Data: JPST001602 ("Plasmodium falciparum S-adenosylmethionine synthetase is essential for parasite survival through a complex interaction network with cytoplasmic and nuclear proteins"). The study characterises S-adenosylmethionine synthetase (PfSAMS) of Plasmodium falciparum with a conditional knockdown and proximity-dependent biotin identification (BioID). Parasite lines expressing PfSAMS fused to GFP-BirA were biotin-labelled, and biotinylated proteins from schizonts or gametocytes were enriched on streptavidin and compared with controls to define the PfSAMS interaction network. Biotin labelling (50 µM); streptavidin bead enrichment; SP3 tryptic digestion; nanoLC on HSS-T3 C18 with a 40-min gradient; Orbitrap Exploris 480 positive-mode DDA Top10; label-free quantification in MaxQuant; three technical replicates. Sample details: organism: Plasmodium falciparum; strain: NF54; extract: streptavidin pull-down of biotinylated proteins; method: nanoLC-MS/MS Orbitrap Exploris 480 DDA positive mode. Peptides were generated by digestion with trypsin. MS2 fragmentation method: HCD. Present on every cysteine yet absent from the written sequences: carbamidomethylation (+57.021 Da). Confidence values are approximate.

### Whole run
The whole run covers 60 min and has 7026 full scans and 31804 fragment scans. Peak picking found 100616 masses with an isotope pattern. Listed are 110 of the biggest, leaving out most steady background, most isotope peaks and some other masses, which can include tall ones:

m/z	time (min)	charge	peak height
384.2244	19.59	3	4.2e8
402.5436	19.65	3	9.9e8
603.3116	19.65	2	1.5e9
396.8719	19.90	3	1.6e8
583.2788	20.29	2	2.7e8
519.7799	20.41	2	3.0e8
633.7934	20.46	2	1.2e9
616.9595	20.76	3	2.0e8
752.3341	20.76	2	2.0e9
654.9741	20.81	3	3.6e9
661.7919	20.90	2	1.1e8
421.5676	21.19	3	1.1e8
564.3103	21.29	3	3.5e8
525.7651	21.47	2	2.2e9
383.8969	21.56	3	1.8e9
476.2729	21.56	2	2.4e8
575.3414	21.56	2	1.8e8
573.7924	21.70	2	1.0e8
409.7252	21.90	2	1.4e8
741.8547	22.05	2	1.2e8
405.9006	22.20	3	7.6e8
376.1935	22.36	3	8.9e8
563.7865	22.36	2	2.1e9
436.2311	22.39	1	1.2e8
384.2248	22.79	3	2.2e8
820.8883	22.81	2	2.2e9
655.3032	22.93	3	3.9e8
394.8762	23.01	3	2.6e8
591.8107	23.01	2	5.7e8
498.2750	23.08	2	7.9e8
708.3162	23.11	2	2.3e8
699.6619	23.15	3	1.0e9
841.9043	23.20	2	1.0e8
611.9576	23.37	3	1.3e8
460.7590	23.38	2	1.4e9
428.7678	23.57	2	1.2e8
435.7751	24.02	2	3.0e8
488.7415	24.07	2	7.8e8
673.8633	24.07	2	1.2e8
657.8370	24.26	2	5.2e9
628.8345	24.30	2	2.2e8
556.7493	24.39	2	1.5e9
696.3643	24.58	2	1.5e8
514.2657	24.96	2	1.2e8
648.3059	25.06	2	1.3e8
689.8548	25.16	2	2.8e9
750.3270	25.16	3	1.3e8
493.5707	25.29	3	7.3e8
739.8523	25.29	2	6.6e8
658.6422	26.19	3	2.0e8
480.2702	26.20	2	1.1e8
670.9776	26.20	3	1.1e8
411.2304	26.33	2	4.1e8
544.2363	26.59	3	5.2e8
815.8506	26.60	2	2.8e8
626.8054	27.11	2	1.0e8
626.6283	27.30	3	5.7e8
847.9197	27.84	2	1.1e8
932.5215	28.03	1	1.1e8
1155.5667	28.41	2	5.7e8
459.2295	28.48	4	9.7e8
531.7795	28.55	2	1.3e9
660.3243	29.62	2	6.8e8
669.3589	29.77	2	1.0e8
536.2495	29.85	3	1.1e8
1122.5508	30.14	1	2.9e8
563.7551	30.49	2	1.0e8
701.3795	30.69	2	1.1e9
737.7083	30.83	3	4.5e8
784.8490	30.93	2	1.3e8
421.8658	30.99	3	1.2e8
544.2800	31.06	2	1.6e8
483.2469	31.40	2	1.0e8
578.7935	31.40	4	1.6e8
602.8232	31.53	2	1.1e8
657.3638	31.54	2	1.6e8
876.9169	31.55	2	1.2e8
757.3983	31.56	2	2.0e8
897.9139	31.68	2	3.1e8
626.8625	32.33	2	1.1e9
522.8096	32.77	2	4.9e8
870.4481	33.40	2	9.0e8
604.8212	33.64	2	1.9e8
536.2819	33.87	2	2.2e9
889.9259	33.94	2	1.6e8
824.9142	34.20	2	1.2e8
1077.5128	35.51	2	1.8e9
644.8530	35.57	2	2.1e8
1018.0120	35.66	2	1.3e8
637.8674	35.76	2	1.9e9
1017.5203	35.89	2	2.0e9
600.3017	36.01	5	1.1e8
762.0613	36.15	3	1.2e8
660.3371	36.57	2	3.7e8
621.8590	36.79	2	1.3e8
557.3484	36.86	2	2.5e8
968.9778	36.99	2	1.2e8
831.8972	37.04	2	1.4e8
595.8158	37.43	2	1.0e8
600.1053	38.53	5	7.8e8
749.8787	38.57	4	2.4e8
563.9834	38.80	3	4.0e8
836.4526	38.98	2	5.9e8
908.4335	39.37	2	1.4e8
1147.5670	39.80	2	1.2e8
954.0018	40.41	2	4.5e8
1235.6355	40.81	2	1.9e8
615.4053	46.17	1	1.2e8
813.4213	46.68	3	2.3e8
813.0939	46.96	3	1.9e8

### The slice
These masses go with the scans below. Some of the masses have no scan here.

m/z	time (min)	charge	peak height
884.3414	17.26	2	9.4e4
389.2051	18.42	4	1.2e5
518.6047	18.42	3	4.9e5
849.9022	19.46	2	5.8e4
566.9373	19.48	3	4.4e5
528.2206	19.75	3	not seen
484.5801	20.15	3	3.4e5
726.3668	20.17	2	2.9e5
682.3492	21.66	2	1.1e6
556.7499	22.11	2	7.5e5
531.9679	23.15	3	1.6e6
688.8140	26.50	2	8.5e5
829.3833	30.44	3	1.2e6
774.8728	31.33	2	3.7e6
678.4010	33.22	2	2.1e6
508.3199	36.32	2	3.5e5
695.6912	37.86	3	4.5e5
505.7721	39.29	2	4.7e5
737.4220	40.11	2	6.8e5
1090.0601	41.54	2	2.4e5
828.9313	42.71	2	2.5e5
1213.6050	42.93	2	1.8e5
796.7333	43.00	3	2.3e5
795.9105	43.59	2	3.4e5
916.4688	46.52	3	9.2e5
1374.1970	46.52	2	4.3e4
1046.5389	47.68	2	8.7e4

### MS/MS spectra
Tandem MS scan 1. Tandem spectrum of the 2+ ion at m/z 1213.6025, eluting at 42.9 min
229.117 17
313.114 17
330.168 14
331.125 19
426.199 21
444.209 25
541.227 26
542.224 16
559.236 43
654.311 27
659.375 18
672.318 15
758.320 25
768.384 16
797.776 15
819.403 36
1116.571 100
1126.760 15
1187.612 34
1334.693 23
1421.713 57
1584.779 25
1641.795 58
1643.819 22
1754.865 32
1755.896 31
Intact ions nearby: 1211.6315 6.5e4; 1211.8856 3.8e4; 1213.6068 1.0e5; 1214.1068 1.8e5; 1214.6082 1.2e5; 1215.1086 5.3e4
Peaks accounted for:
* 659.375 = y6
* 819.403 = y7
* 1116.571 = y10
* 1187.612 = y11
* 1334.693 = y12
* 1421.713 = y13
* 1584.779 = y14
* 1641.795 = y15
* 1754.865 = y16
* 331.125 = b3
* 444.209 = b4
* 559.236 = b5
* 672.318 = b6
* 313.114 = b3-H2O
* 426.199 = b4-H2O
* 541.227 = b5-H2O
* 654.311 = b6-H2O
* 768.384 = b7-NH3
* 229.117 = internal ID
* 330.168 = internal TID
Possible sequences:
1. DNTIDILGYSFAPSICGQDIVK (high)

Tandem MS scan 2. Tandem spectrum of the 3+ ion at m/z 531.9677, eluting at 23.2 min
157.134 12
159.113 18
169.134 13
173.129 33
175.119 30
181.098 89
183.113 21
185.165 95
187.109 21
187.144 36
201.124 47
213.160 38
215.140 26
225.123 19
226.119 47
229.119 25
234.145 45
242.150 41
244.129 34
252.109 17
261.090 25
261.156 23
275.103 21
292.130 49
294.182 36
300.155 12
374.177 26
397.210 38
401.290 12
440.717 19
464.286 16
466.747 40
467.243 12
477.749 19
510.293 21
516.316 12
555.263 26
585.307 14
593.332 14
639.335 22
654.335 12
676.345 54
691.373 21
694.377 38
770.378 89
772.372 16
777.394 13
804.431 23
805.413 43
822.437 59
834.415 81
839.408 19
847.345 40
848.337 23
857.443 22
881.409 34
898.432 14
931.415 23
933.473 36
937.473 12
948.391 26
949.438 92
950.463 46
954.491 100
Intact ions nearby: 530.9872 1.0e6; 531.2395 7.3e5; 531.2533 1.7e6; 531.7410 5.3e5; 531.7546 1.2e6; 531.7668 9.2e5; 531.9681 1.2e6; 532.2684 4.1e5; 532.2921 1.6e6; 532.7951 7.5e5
Peaks accounted for:
* 261.156 = y2
* 857.443 = y7
* 954.491 = y8
* 477.749 = y8++
* 691.373 = y12++
* 213.160 = b2
* 244.129 = y2-NH3
* 937.473 = y8-NH3
* 185.165 = a2
Possible sequences:
1. IVLADKPPIQEENK (fairly high)
Likely interfering peptide: LDGTCDIIR, charge 2, m/z 531.77; its peaks: y1 175.119, b2 229.119, y3 401.290, y4 516.316, y5 676.345, y6 777.394, y7 834.415, y8 949.438

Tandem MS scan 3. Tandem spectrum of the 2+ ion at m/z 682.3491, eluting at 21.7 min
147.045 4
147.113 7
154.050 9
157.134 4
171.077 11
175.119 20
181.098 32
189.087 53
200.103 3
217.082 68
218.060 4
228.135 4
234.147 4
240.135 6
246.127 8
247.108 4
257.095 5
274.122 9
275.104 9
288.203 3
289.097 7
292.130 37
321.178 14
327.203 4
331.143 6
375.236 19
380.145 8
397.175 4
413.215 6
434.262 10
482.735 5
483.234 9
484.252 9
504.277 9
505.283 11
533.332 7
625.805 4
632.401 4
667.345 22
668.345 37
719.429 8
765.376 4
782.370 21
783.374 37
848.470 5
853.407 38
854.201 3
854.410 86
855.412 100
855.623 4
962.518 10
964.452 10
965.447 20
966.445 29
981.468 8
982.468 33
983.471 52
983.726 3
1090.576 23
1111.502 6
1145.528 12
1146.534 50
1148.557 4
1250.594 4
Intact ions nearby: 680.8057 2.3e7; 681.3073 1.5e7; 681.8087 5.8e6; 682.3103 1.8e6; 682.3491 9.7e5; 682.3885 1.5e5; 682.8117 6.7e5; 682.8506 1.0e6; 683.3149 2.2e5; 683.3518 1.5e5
Peaks accounted for:
* 147.113 = y1
* 234.147 = y2
* 321.178 = y3
* 434.262 = y4
* 533.332 = y5
* 632.401 = y6
* 719.429 = y7
* 848.470 = y8
* 962.518 = y9
* 1090.576 = y11
* 1250.594 = y12
* 625.805 = y12++
* 274.122 = b2
* 331.143 = b3
* 246.127 = a2
Possible sequences:
1. LCGANESVVISSK (fairly high)

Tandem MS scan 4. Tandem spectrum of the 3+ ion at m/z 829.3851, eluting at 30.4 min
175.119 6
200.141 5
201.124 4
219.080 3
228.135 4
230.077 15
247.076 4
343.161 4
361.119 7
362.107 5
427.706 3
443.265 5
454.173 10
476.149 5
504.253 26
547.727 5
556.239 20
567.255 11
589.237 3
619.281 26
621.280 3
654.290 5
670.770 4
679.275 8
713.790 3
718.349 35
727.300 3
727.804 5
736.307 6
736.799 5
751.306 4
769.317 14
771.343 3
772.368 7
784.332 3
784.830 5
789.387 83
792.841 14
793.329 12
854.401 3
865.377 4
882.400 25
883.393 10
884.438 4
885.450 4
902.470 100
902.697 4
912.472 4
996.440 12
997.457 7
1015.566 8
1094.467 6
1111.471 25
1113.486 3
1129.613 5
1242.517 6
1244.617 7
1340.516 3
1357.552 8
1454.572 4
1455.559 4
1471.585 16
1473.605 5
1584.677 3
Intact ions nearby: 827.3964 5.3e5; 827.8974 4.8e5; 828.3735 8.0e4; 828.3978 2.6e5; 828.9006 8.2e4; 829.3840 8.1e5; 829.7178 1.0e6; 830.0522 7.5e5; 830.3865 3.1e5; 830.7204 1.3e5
Peaks accounted for:
* 175.119 = y1
* 504.253 = y4
* 619.281 = y5
* 718.349 = y6
* 789.387 = y7
* 902.470 = y8
* 1015.566 = y9
* 1129.613 = y10
* 1244.617 = y11
* 454.173 = b4
* 567.255 = b5
* 654.290 = b6
* 769.317 = b7
* 882.400 = b8
* 996.440 = b9
* 1111.471 = b10
* 556.239 = b10++
* 1242.517 = b11
* 1357.552 = b12
* 679.275 = b12++
* 1471.585 = b13
* 736.307 = b13++
* 1584.677 = b14
* 792.841 = b14++
* 772.368 = y7-NH3
* 885.450 = y8-NH3
* 751.306 = b7-H2O
* 865.377 = b8-NH3
* 547.727 = b10-NH3++
* 1340.516 = b12-NH3
* 670.770 = b12-NH3++
* 1454.572 = b13-NH3
* 727.300 = b13-H2O++
* 784.332 = b14-NH3++
* 854.401 = a8
* 200.141 = internal IN-CO
* 201.124 = internal IS
* 219.080 = internal DM-CO
* 228.135 = internal IN
* 230.077 = internal ND
* 247.076 = internal DM
* 343.161 = internal DIN
* 361.119 = internal NDM
* 362.107 = internal DMD
* 476.149 = internal NDMD
* 784.830 = b14-NH3++ isotope
Possible sequences:
1. NSDHISDINDMDNIIAVDNTNR (high)

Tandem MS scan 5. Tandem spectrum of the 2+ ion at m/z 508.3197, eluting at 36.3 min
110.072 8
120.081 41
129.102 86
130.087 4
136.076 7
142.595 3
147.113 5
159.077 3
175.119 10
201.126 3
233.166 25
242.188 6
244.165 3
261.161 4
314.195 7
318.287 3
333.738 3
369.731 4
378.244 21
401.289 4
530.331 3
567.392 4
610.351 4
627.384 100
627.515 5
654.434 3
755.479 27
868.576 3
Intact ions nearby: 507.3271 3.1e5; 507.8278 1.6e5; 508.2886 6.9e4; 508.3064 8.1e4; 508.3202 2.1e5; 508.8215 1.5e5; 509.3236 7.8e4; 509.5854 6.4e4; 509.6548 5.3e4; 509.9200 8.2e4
Peaks accounted for:
* 175.119 = y1
* 401.289 = y3
* 530.331 = y4
* 627.384 = y5
* 314.195 = y5++
* 755.479 = y6
* 378.244 = y6++
* 261.161 = b2
* 610.351 = y5-NH3
* 369.731 = y6-NH3++
* 233.166 = a2
* 242.188 = internal LK
* 120.081 = imm. F
Possible sequences:
1. FLKPELLR (high)

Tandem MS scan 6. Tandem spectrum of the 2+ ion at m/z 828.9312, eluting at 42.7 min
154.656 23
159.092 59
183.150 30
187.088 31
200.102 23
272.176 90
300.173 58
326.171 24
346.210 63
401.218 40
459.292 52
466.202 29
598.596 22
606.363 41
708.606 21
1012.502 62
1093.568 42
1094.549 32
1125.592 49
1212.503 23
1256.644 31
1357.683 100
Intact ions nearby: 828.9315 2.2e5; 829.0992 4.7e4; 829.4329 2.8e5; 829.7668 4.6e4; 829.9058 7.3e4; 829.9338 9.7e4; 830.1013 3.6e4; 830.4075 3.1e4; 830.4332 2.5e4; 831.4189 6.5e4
Peaks accounted for:
* 346.210 = y3
* 459.292 = y4
* 606.363 = y5
* 1012.502 = y8
* 1125.592 = y9
* 1256.644 = y10
* 1357.683 = y11
* 300.173 = b2
* 401.218 = b3
* 272.176 = a2
* 200.102 = internal AQ
* 159.092 = imm. W
Possible sequences:
1. IWTMLENYFLAQK (high)

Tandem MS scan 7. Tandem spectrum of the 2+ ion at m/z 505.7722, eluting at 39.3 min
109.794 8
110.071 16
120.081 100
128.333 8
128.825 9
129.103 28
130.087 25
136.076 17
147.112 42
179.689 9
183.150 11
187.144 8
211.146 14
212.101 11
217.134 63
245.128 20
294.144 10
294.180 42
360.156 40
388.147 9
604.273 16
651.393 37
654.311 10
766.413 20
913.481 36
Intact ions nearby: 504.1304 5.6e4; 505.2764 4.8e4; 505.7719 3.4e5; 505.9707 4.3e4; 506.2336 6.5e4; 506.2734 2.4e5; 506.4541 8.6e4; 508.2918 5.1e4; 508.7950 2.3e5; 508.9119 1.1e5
Peaks accounted for:
* 147.112 = y1
* 294.180 = y2
* 651.393 = y5
* 766.413 = y6
* 913.481 = y7
* 245.128 = b2
* 360.156 = b3
* 604.273 = b5
* 129.103 = y1-H2O
* 130.087 = y1-NH3
* 217.134 = a2
* 183.150 = internal PI-CO
* 211.146 = internal PI
* 120.081 = imm. F
Possible sequences:
1. PFDFPIFK (high)

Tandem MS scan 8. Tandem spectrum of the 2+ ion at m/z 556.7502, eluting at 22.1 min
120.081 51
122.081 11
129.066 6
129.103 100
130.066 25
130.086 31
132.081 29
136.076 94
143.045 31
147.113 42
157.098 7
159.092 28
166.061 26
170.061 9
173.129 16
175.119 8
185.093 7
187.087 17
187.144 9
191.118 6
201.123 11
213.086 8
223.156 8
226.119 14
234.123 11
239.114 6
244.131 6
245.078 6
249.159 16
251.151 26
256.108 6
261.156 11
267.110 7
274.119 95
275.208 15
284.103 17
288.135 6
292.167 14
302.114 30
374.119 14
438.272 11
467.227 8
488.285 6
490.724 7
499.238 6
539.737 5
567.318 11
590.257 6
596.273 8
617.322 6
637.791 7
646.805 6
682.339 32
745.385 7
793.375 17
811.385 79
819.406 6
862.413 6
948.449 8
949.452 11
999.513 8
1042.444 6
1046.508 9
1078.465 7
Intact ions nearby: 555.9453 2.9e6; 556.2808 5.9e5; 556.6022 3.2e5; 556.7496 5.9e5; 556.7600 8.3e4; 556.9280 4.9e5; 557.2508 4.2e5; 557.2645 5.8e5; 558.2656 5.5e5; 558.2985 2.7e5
Peaks accounted for:
* 147.113 = y1
* 275.208 = y2
* 438.272 = y3
* 567.318 = y4
* 682.339 = y5
* 811.385 = y6
* 499.238 = y7++
* 302.114 = b2
* 129.103 = y1-H2O
* 130.086 = y1-NH3
* 793.375 = y6-H2O
* 490.724 = y7-NH3++
* 284.103 = b2-H2O
* 274.119 = a2
* 245.078 = internal ED
* 292.167 = internal YK
* 374.119 = internal EDE
* 136.076 = imm. Y
* 159.092 = imm. W
Possible sequences:
1. DWEDEYKK (high)

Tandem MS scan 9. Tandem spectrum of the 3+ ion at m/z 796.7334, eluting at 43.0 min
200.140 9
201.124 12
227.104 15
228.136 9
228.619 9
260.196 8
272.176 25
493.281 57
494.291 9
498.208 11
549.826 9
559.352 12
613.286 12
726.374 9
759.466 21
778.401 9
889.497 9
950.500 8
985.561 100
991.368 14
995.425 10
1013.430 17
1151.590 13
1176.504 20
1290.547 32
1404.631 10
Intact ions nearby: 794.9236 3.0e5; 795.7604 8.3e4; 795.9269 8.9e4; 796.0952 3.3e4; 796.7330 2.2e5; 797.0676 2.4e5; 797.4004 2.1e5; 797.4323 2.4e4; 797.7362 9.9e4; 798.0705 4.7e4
Peaks accounted for:
* 260.196 = y2
* 559.352 = y5
* 759.466 = y7
* 985.561 = y9
* 493.281 = y9++
* 549.826 = y10++
* 1013.430 = b9
* 1176.504 = b10
* 1290.547 = b11
* 995.425 = b9-H2O
* 272.176 = a2
* 200.140 = internal NL-CO
* 201.124 = internal SL
* 227.104 = internal PE
* 228.136 = internal NL
* 613.286 = internal PESLAD
Possible sequences:
1. WIGSHESDTYNLPESLADLLK (fairly high)

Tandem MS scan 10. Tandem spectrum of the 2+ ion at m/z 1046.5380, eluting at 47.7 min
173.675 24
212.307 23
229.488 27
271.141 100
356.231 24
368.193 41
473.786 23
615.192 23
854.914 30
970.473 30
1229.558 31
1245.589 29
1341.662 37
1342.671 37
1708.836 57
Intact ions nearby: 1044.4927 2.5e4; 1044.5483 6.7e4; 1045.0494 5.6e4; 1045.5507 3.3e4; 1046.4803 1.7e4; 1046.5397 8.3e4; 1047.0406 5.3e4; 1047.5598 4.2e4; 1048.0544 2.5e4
Peaks accounted for:
* 970.473 = y8
* 1341.662 = y11
* 1708.836 = y15
* 854.914 = y15++
* 271.141 = b3
* 368.193 = internal PGNV
* 1342.671 = y11 isotope
Possible sequences:
1. VGNLPGNVIEEEVYDLFGK (low)

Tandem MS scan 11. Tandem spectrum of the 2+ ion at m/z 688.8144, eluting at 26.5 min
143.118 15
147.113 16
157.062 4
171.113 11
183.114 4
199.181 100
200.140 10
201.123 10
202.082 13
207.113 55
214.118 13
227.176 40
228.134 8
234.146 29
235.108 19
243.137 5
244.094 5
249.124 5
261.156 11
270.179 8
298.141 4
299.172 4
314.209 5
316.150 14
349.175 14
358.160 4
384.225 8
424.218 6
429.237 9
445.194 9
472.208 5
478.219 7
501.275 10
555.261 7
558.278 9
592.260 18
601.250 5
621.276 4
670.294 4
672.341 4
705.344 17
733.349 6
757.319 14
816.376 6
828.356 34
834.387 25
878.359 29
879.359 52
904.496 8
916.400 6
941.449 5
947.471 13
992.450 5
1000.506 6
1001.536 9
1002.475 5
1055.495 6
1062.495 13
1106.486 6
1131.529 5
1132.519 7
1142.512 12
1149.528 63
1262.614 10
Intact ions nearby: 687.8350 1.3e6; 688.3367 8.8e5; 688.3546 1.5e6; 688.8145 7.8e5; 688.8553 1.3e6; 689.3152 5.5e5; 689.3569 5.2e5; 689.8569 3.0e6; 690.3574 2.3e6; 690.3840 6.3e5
Peaks accounted for:
* 147.113 = y1
* 261.156 = y2
* 424.218 = y3
* 555.261 = y4
* 670.294 = y5
* 757.319 = y6
* 828.356 = y7
* 941.449 = y8
* 1142.512 = y10
* 235.108 = b2
* 207.113 = a2
* 299.172 = internal NIA
Possible sequences:
1. SFSNIASDMYNK (high)

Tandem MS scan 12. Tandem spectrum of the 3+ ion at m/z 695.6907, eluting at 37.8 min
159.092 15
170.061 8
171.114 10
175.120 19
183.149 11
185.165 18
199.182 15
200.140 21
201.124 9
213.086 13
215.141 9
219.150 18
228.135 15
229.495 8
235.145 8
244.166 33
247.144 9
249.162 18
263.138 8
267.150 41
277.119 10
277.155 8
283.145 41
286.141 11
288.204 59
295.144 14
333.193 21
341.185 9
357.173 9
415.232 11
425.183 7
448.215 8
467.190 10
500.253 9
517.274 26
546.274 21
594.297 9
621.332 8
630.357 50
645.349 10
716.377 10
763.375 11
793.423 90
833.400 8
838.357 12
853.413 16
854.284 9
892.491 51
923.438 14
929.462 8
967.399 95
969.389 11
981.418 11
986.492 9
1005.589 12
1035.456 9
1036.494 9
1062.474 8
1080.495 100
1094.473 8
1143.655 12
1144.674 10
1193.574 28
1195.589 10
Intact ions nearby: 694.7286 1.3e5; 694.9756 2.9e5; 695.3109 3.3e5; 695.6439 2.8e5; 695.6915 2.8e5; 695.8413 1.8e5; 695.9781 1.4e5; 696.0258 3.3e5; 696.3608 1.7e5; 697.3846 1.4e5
Peaks accounted for:
* 175.120 = y1
* 288.204 = y2
* 517.274 = y4
* 630.357 = y5
* 793.423 = y6
* 892.491 = y7
* 1005.589 = y8
* 594.297 = b5
* 838.357 = b7
* 967.399 = b8
* 1080.495 = b9
* 1193.574 = b10
* 500.253 = y4-NH3
* 1062.474 = b9-H2O
* 833.400 = b14-NH3++
* 185.165 = a2
* 200.140 = internal LN-CO
* 228.135 = internal LN
* 235.145 = internal VY-CO
* 249.162 = internal YL-CO
* 263.138 = internal VY
* 277.155 = internal YL
Possible sequences:
1. VIEDHDEEILVYLNDIR (high)

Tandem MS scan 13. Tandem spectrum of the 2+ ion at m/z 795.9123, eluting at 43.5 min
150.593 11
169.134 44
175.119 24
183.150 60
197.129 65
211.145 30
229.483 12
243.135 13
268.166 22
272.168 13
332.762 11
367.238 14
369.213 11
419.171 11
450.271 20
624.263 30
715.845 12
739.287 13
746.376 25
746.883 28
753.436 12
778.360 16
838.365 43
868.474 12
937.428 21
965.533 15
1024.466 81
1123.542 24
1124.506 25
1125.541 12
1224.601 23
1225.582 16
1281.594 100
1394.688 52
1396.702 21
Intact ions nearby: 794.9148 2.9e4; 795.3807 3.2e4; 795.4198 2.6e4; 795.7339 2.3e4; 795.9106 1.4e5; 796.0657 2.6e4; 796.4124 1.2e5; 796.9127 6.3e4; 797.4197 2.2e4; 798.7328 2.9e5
Peaks accounted for: no assignments
Possible sequences: unidentified

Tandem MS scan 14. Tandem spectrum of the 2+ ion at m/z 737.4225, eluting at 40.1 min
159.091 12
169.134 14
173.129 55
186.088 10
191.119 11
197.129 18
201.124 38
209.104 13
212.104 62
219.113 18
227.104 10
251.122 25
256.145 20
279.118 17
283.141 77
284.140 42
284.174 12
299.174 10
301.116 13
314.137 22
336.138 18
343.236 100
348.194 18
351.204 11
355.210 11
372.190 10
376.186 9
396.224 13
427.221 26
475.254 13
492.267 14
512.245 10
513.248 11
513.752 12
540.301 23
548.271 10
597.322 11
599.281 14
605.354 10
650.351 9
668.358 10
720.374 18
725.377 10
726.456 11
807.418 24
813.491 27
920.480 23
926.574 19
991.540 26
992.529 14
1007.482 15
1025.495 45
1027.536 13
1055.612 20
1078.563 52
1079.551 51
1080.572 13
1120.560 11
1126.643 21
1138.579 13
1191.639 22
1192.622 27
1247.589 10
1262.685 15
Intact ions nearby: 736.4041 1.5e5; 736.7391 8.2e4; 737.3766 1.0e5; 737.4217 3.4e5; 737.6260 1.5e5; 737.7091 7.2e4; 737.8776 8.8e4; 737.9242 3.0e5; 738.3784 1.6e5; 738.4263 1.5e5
Peaks accounted for:
* 343.236 = y3
* 726.456 = y7
* 813.491 = y8
* 926.574 = y9
* 1055.612 = y10
* 1126.643 = y11
* 201.124 = b2
* 348.194 = b3
* 548.271 = b5
* 355.210 = y7-NH3++
* 173.129 = a2
* 372.190 = internal LSGN
Possible sequences:
1. SLFAELSGNLVPVK (high)

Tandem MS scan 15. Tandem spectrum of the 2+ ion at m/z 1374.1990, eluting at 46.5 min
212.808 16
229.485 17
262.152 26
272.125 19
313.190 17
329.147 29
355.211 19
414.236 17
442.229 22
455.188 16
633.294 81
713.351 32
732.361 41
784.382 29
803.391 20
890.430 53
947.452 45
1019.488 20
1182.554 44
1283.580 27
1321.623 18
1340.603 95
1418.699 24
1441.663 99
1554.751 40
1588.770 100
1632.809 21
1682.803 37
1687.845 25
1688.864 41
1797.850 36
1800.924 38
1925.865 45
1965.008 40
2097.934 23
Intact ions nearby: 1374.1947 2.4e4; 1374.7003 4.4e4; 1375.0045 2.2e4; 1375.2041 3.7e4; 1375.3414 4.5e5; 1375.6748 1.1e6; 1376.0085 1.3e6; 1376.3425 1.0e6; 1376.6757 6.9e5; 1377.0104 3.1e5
Peaks accounted for:
* 355.211 = y3
* 1418.699 = y12
* 1588.770 = y14
* 1687.845 = y15
* 1800.924 = y16
* 313.190 = b3
* 442.229 = b4
* 713.351 = b7
* 784.382 = b8
* 947.452 = b9
* 414.236 = a4
* 272.125 = internal EAA
* 329.147 = internal QEA
Possible sequences:
1. ALQEAAEAYLVGLFEDTNLCAIHAK (fairly high)

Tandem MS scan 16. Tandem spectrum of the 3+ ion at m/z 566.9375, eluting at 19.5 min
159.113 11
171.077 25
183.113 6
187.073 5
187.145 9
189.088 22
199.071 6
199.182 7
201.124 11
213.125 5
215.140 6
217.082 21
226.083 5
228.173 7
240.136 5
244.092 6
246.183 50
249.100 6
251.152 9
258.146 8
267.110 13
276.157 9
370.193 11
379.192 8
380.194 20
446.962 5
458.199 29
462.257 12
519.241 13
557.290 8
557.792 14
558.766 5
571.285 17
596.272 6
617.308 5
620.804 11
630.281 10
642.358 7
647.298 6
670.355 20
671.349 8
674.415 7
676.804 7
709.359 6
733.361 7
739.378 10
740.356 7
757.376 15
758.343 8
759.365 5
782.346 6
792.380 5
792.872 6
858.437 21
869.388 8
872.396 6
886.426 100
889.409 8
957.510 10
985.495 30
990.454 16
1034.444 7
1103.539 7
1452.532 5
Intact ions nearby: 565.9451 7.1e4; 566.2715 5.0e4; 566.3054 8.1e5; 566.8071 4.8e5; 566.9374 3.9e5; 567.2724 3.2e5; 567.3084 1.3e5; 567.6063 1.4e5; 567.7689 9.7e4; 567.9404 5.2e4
Peaks accounted for:
* 276.157 = y2
* 519.241 = y4
* 647.298 = y5
* 889.409 = y7
* 990.454 = y8
* 1103.539 = y9
* 620.804 = y10++
* 792.380 = y13++
* 217.082 = b2
* 596.272 = b5
* 709.359 = b6
* 258.146 = y2-H2O
* 630.281 = y5-NH3
* 758.343 = y6-NH3
* 872.396 = y7-NH3
* 676.804 = y11-NH3++
* 733.361 = y12-NH3++
* 199.071 = b2-H2O
* 189.088 = a2
* 380.194 = internal IEH
Possible sequences:
1. N[+0.9840]TIEHLTNQQNEEK (fairly high)

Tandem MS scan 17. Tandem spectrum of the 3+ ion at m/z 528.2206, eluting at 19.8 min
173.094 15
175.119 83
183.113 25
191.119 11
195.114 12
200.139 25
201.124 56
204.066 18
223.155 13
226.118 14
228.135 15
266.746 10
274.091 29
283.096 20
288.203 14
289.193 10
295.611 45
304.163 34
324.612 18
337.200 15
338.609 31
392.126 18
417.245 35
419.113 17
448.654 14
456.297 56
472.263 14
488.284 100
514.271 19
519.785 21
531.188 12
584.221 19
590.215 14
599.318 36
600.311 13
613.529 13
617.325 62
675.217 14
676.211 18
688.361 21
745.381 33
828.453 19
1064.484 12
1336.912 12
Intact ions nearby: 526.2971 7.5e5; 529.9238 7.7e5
Peaks accounted for: no assignments
Possible sequences: not identified

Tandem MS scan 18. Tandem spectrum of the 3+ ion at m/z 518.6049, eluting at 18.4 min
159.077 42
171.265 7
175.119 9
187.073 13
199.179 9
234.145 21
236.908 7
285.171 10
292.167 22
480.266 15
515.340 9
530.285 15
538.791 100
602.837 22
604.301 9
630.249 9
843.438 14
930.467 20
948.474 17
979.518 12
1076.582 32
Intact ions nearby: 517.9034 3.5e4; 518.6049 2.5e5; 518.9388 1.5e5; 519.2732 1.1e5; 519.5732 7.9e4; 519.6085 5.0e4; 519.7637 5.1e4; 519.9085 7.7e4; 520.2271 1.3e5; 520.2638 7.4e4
Peaks accounted for:
* 234.145 = y2
* 979.518 = y8
* 1076.582 = y9
* 538.791 = y9++
* 602.837 = y10++
* 480.266 = y12+++
* 187.073 = b2
* 604.301 = b10++
* 530.285 = y9-NH3++
* 159.077 = a2
* 292.167 = internal YK
Possible sequences:
1. DAYKPYDRPTLSK (high)

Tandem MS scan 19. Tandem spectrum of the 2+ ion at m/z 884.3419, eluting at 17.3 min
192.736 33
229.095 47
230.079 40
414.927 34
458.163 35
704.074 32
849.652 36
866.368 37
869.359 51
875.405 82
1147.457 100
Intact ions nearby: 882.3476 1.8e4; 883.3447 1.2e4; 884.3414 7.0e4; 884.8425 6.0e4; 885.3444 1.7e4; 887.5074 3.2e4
Peaks accounted for:
* 869.359 = y7
* 1147.457 = y9
* 230.079 = b2
* 458.163 = b4
* 229.095 = internal NN
Possible sequences:
1. DNNNYDYNENSYDK (fairly high)

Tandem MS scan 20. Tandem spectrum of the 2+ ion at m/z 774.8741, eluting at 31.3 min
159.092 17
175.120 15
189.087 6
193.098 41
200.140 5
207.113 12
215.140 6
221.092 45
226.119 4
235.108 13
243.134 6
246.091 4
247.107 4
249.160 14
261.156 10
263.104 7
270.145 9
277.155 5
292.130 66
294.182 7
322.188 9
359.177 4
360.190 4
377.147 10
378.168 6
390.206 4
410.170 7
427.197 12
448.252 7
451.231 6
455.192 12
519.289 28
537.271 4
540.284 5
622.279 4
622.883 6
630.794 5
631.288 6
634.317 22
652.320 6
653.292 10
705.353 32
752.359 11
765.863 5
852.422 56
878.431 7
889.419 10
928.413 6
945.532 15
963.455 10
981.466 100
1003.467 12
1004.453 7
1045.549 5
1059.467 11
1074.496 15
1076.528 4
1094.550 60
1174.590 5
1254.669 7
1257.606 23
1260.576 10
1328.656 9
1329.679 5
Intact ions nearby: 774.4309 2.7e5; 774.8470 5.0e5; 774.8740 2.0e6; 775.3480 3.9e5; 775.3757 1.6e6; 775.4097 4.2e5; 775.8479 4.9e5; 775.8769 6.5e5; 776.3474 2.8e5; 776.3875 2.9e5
Peaks accounted for:
* 175.120 = y1
* 448.252 = y4
* 519.289 = y5
* 634.317 = y6
* 705.353 = y7
* 852.422 = y8
* 981.466 = y9
* 1094.550 = y10
* 1257.606 = y11
* 1328.656 = y12
* 221.092 = b2
* 292.130 = b3
* 455.192 = b4
* 963.455 = y9-H2O
* 193.098 = a2
* 427.197 = a4
* 765.863 = prec-H2O++
* 207.113 = internal YA-CO
* 215.140 = internal IE-CO
* 235.108 = internal YA
* 243.134 = internal IE
* 249.160 = internal YI-CO
* 277.155 = internal YI
* 390.206 = internal IEF
Possible sequences:
1. GYAYIEFADASSVR (high)

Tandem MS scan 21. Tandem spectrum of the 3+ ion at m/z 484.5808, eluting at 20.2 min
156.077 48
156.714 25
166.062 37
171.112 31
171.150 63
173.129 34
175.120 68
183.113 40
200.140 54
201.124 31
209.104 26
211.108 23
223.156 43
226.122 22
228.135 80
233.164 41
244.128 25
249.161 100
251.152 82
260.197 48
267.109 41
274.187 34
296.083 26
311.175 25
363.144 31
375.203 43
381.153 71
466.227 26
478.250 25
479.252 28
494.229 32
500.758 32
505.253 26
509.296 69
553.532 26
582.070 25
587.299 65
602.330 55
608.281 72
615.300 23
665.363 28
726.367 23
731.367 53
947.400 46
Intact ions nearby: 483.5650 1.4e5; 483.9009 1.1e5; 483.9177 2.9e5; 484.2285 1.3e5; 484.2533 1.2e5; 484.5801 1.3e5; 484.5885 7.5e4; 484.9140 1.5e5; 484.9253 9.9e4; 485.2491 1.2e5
Peaks accounted for:
* 375.203 = y3
* 602.330 = y5
* 731.367 = y6
* 267.109 = b2
* 381.153 = b3
* 494.229 = b4
* 608.281 = b5
* 244.128 = y2-NH3
* 363.144 = b3-H2O
* 726.367 = prec++
Possible sequences:
1. HENINIENINNK (high)

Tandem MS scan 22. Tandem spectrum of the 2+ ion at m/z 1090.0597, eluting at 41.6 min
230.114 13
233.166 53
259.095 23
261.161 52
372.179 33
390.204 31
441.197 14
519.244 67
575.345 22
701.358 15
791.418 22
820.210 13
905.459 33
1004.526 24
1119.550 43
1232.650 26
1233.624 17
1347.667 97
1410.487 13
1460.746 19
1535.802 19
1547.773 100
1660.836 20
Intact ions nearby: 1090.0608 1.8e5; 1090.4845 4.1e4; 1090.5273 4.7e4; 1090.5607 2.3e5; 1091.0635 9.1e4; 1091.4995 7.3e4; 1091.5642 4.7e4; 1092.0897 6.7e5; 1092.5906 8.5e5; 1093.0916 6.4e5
Peaks accounted for:
* 575.345 = y5
* 791.418 = y7
* 905.459 = y8
* 1004.526 = y9
* 1119.550 = y10
* 1232.650 = y11
* 1347.667 = y12
* 1460.746 = y13
* 1547.773 = y14
* 1660.836 = y15
* 261.161 = b2
* 390.204 = b3
* 519.244 = b4
* 701.358 = b6-H2O
* 233.166 = a2
* 259.095 = internal EE
* 372.179 = internal LEE
Possible sequences:
1. FLEEISIDIDVNSESDLLK (high)

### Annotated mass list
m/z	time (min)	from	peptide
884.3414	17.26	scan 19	DNNNYDYNENSYDK
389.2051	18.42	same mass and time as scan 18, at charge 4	DAYKPYDRPTLSK
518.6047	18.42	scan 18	DAYKPYDRPTLSK
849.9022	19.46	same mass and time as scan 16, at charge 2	N[+0.9840]TIEHLTNQQNEEK
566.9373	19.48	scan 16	N[+0.9840]TIEHLTNQQNEEK
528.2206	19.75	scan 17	unknown
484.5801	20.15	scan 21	HENINIENINNK
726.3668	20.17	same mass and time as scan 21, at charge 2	HENINIENINNK
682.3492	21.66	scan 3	LCGANESVVISSK
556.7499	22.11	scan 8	DWEDEYKK
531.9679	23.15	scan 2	IVLADKPPIQEENK
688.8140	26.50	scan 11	SFSNIASDMYNK
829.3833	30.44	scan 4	NSDHISDINDMDNIIAVDNTNR
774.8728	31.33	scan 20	GYAYIEFADASSVR
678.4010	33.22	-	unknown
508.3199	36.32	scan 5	FLKPELLR
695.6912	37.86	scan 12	VIEDHDEEILVYLNDIR
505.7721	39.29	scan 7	PFDFPIFK
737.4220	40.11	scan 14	SLFAELSGNLVPVK
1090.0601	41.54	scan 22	FLEEISIDIDVNSESDLLK
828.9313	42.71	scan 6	IWTMLENYFLAQK
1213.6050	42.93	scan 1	DNTIDILGYSFAPSICGQDIVK
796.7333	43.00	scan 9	WIGSHESDTYNLPESLADLLK
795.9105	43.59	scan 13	unknown
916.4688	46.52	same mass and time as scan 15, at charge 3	ALQEAAEAYLVGLFEDTNLCAIHAK
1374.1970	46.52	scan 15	ALQEAAEAYLVGLFEDTNLCAIHAK
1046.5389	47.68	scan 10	VGNLPGNVIEEEVYDLFGK (uncertain)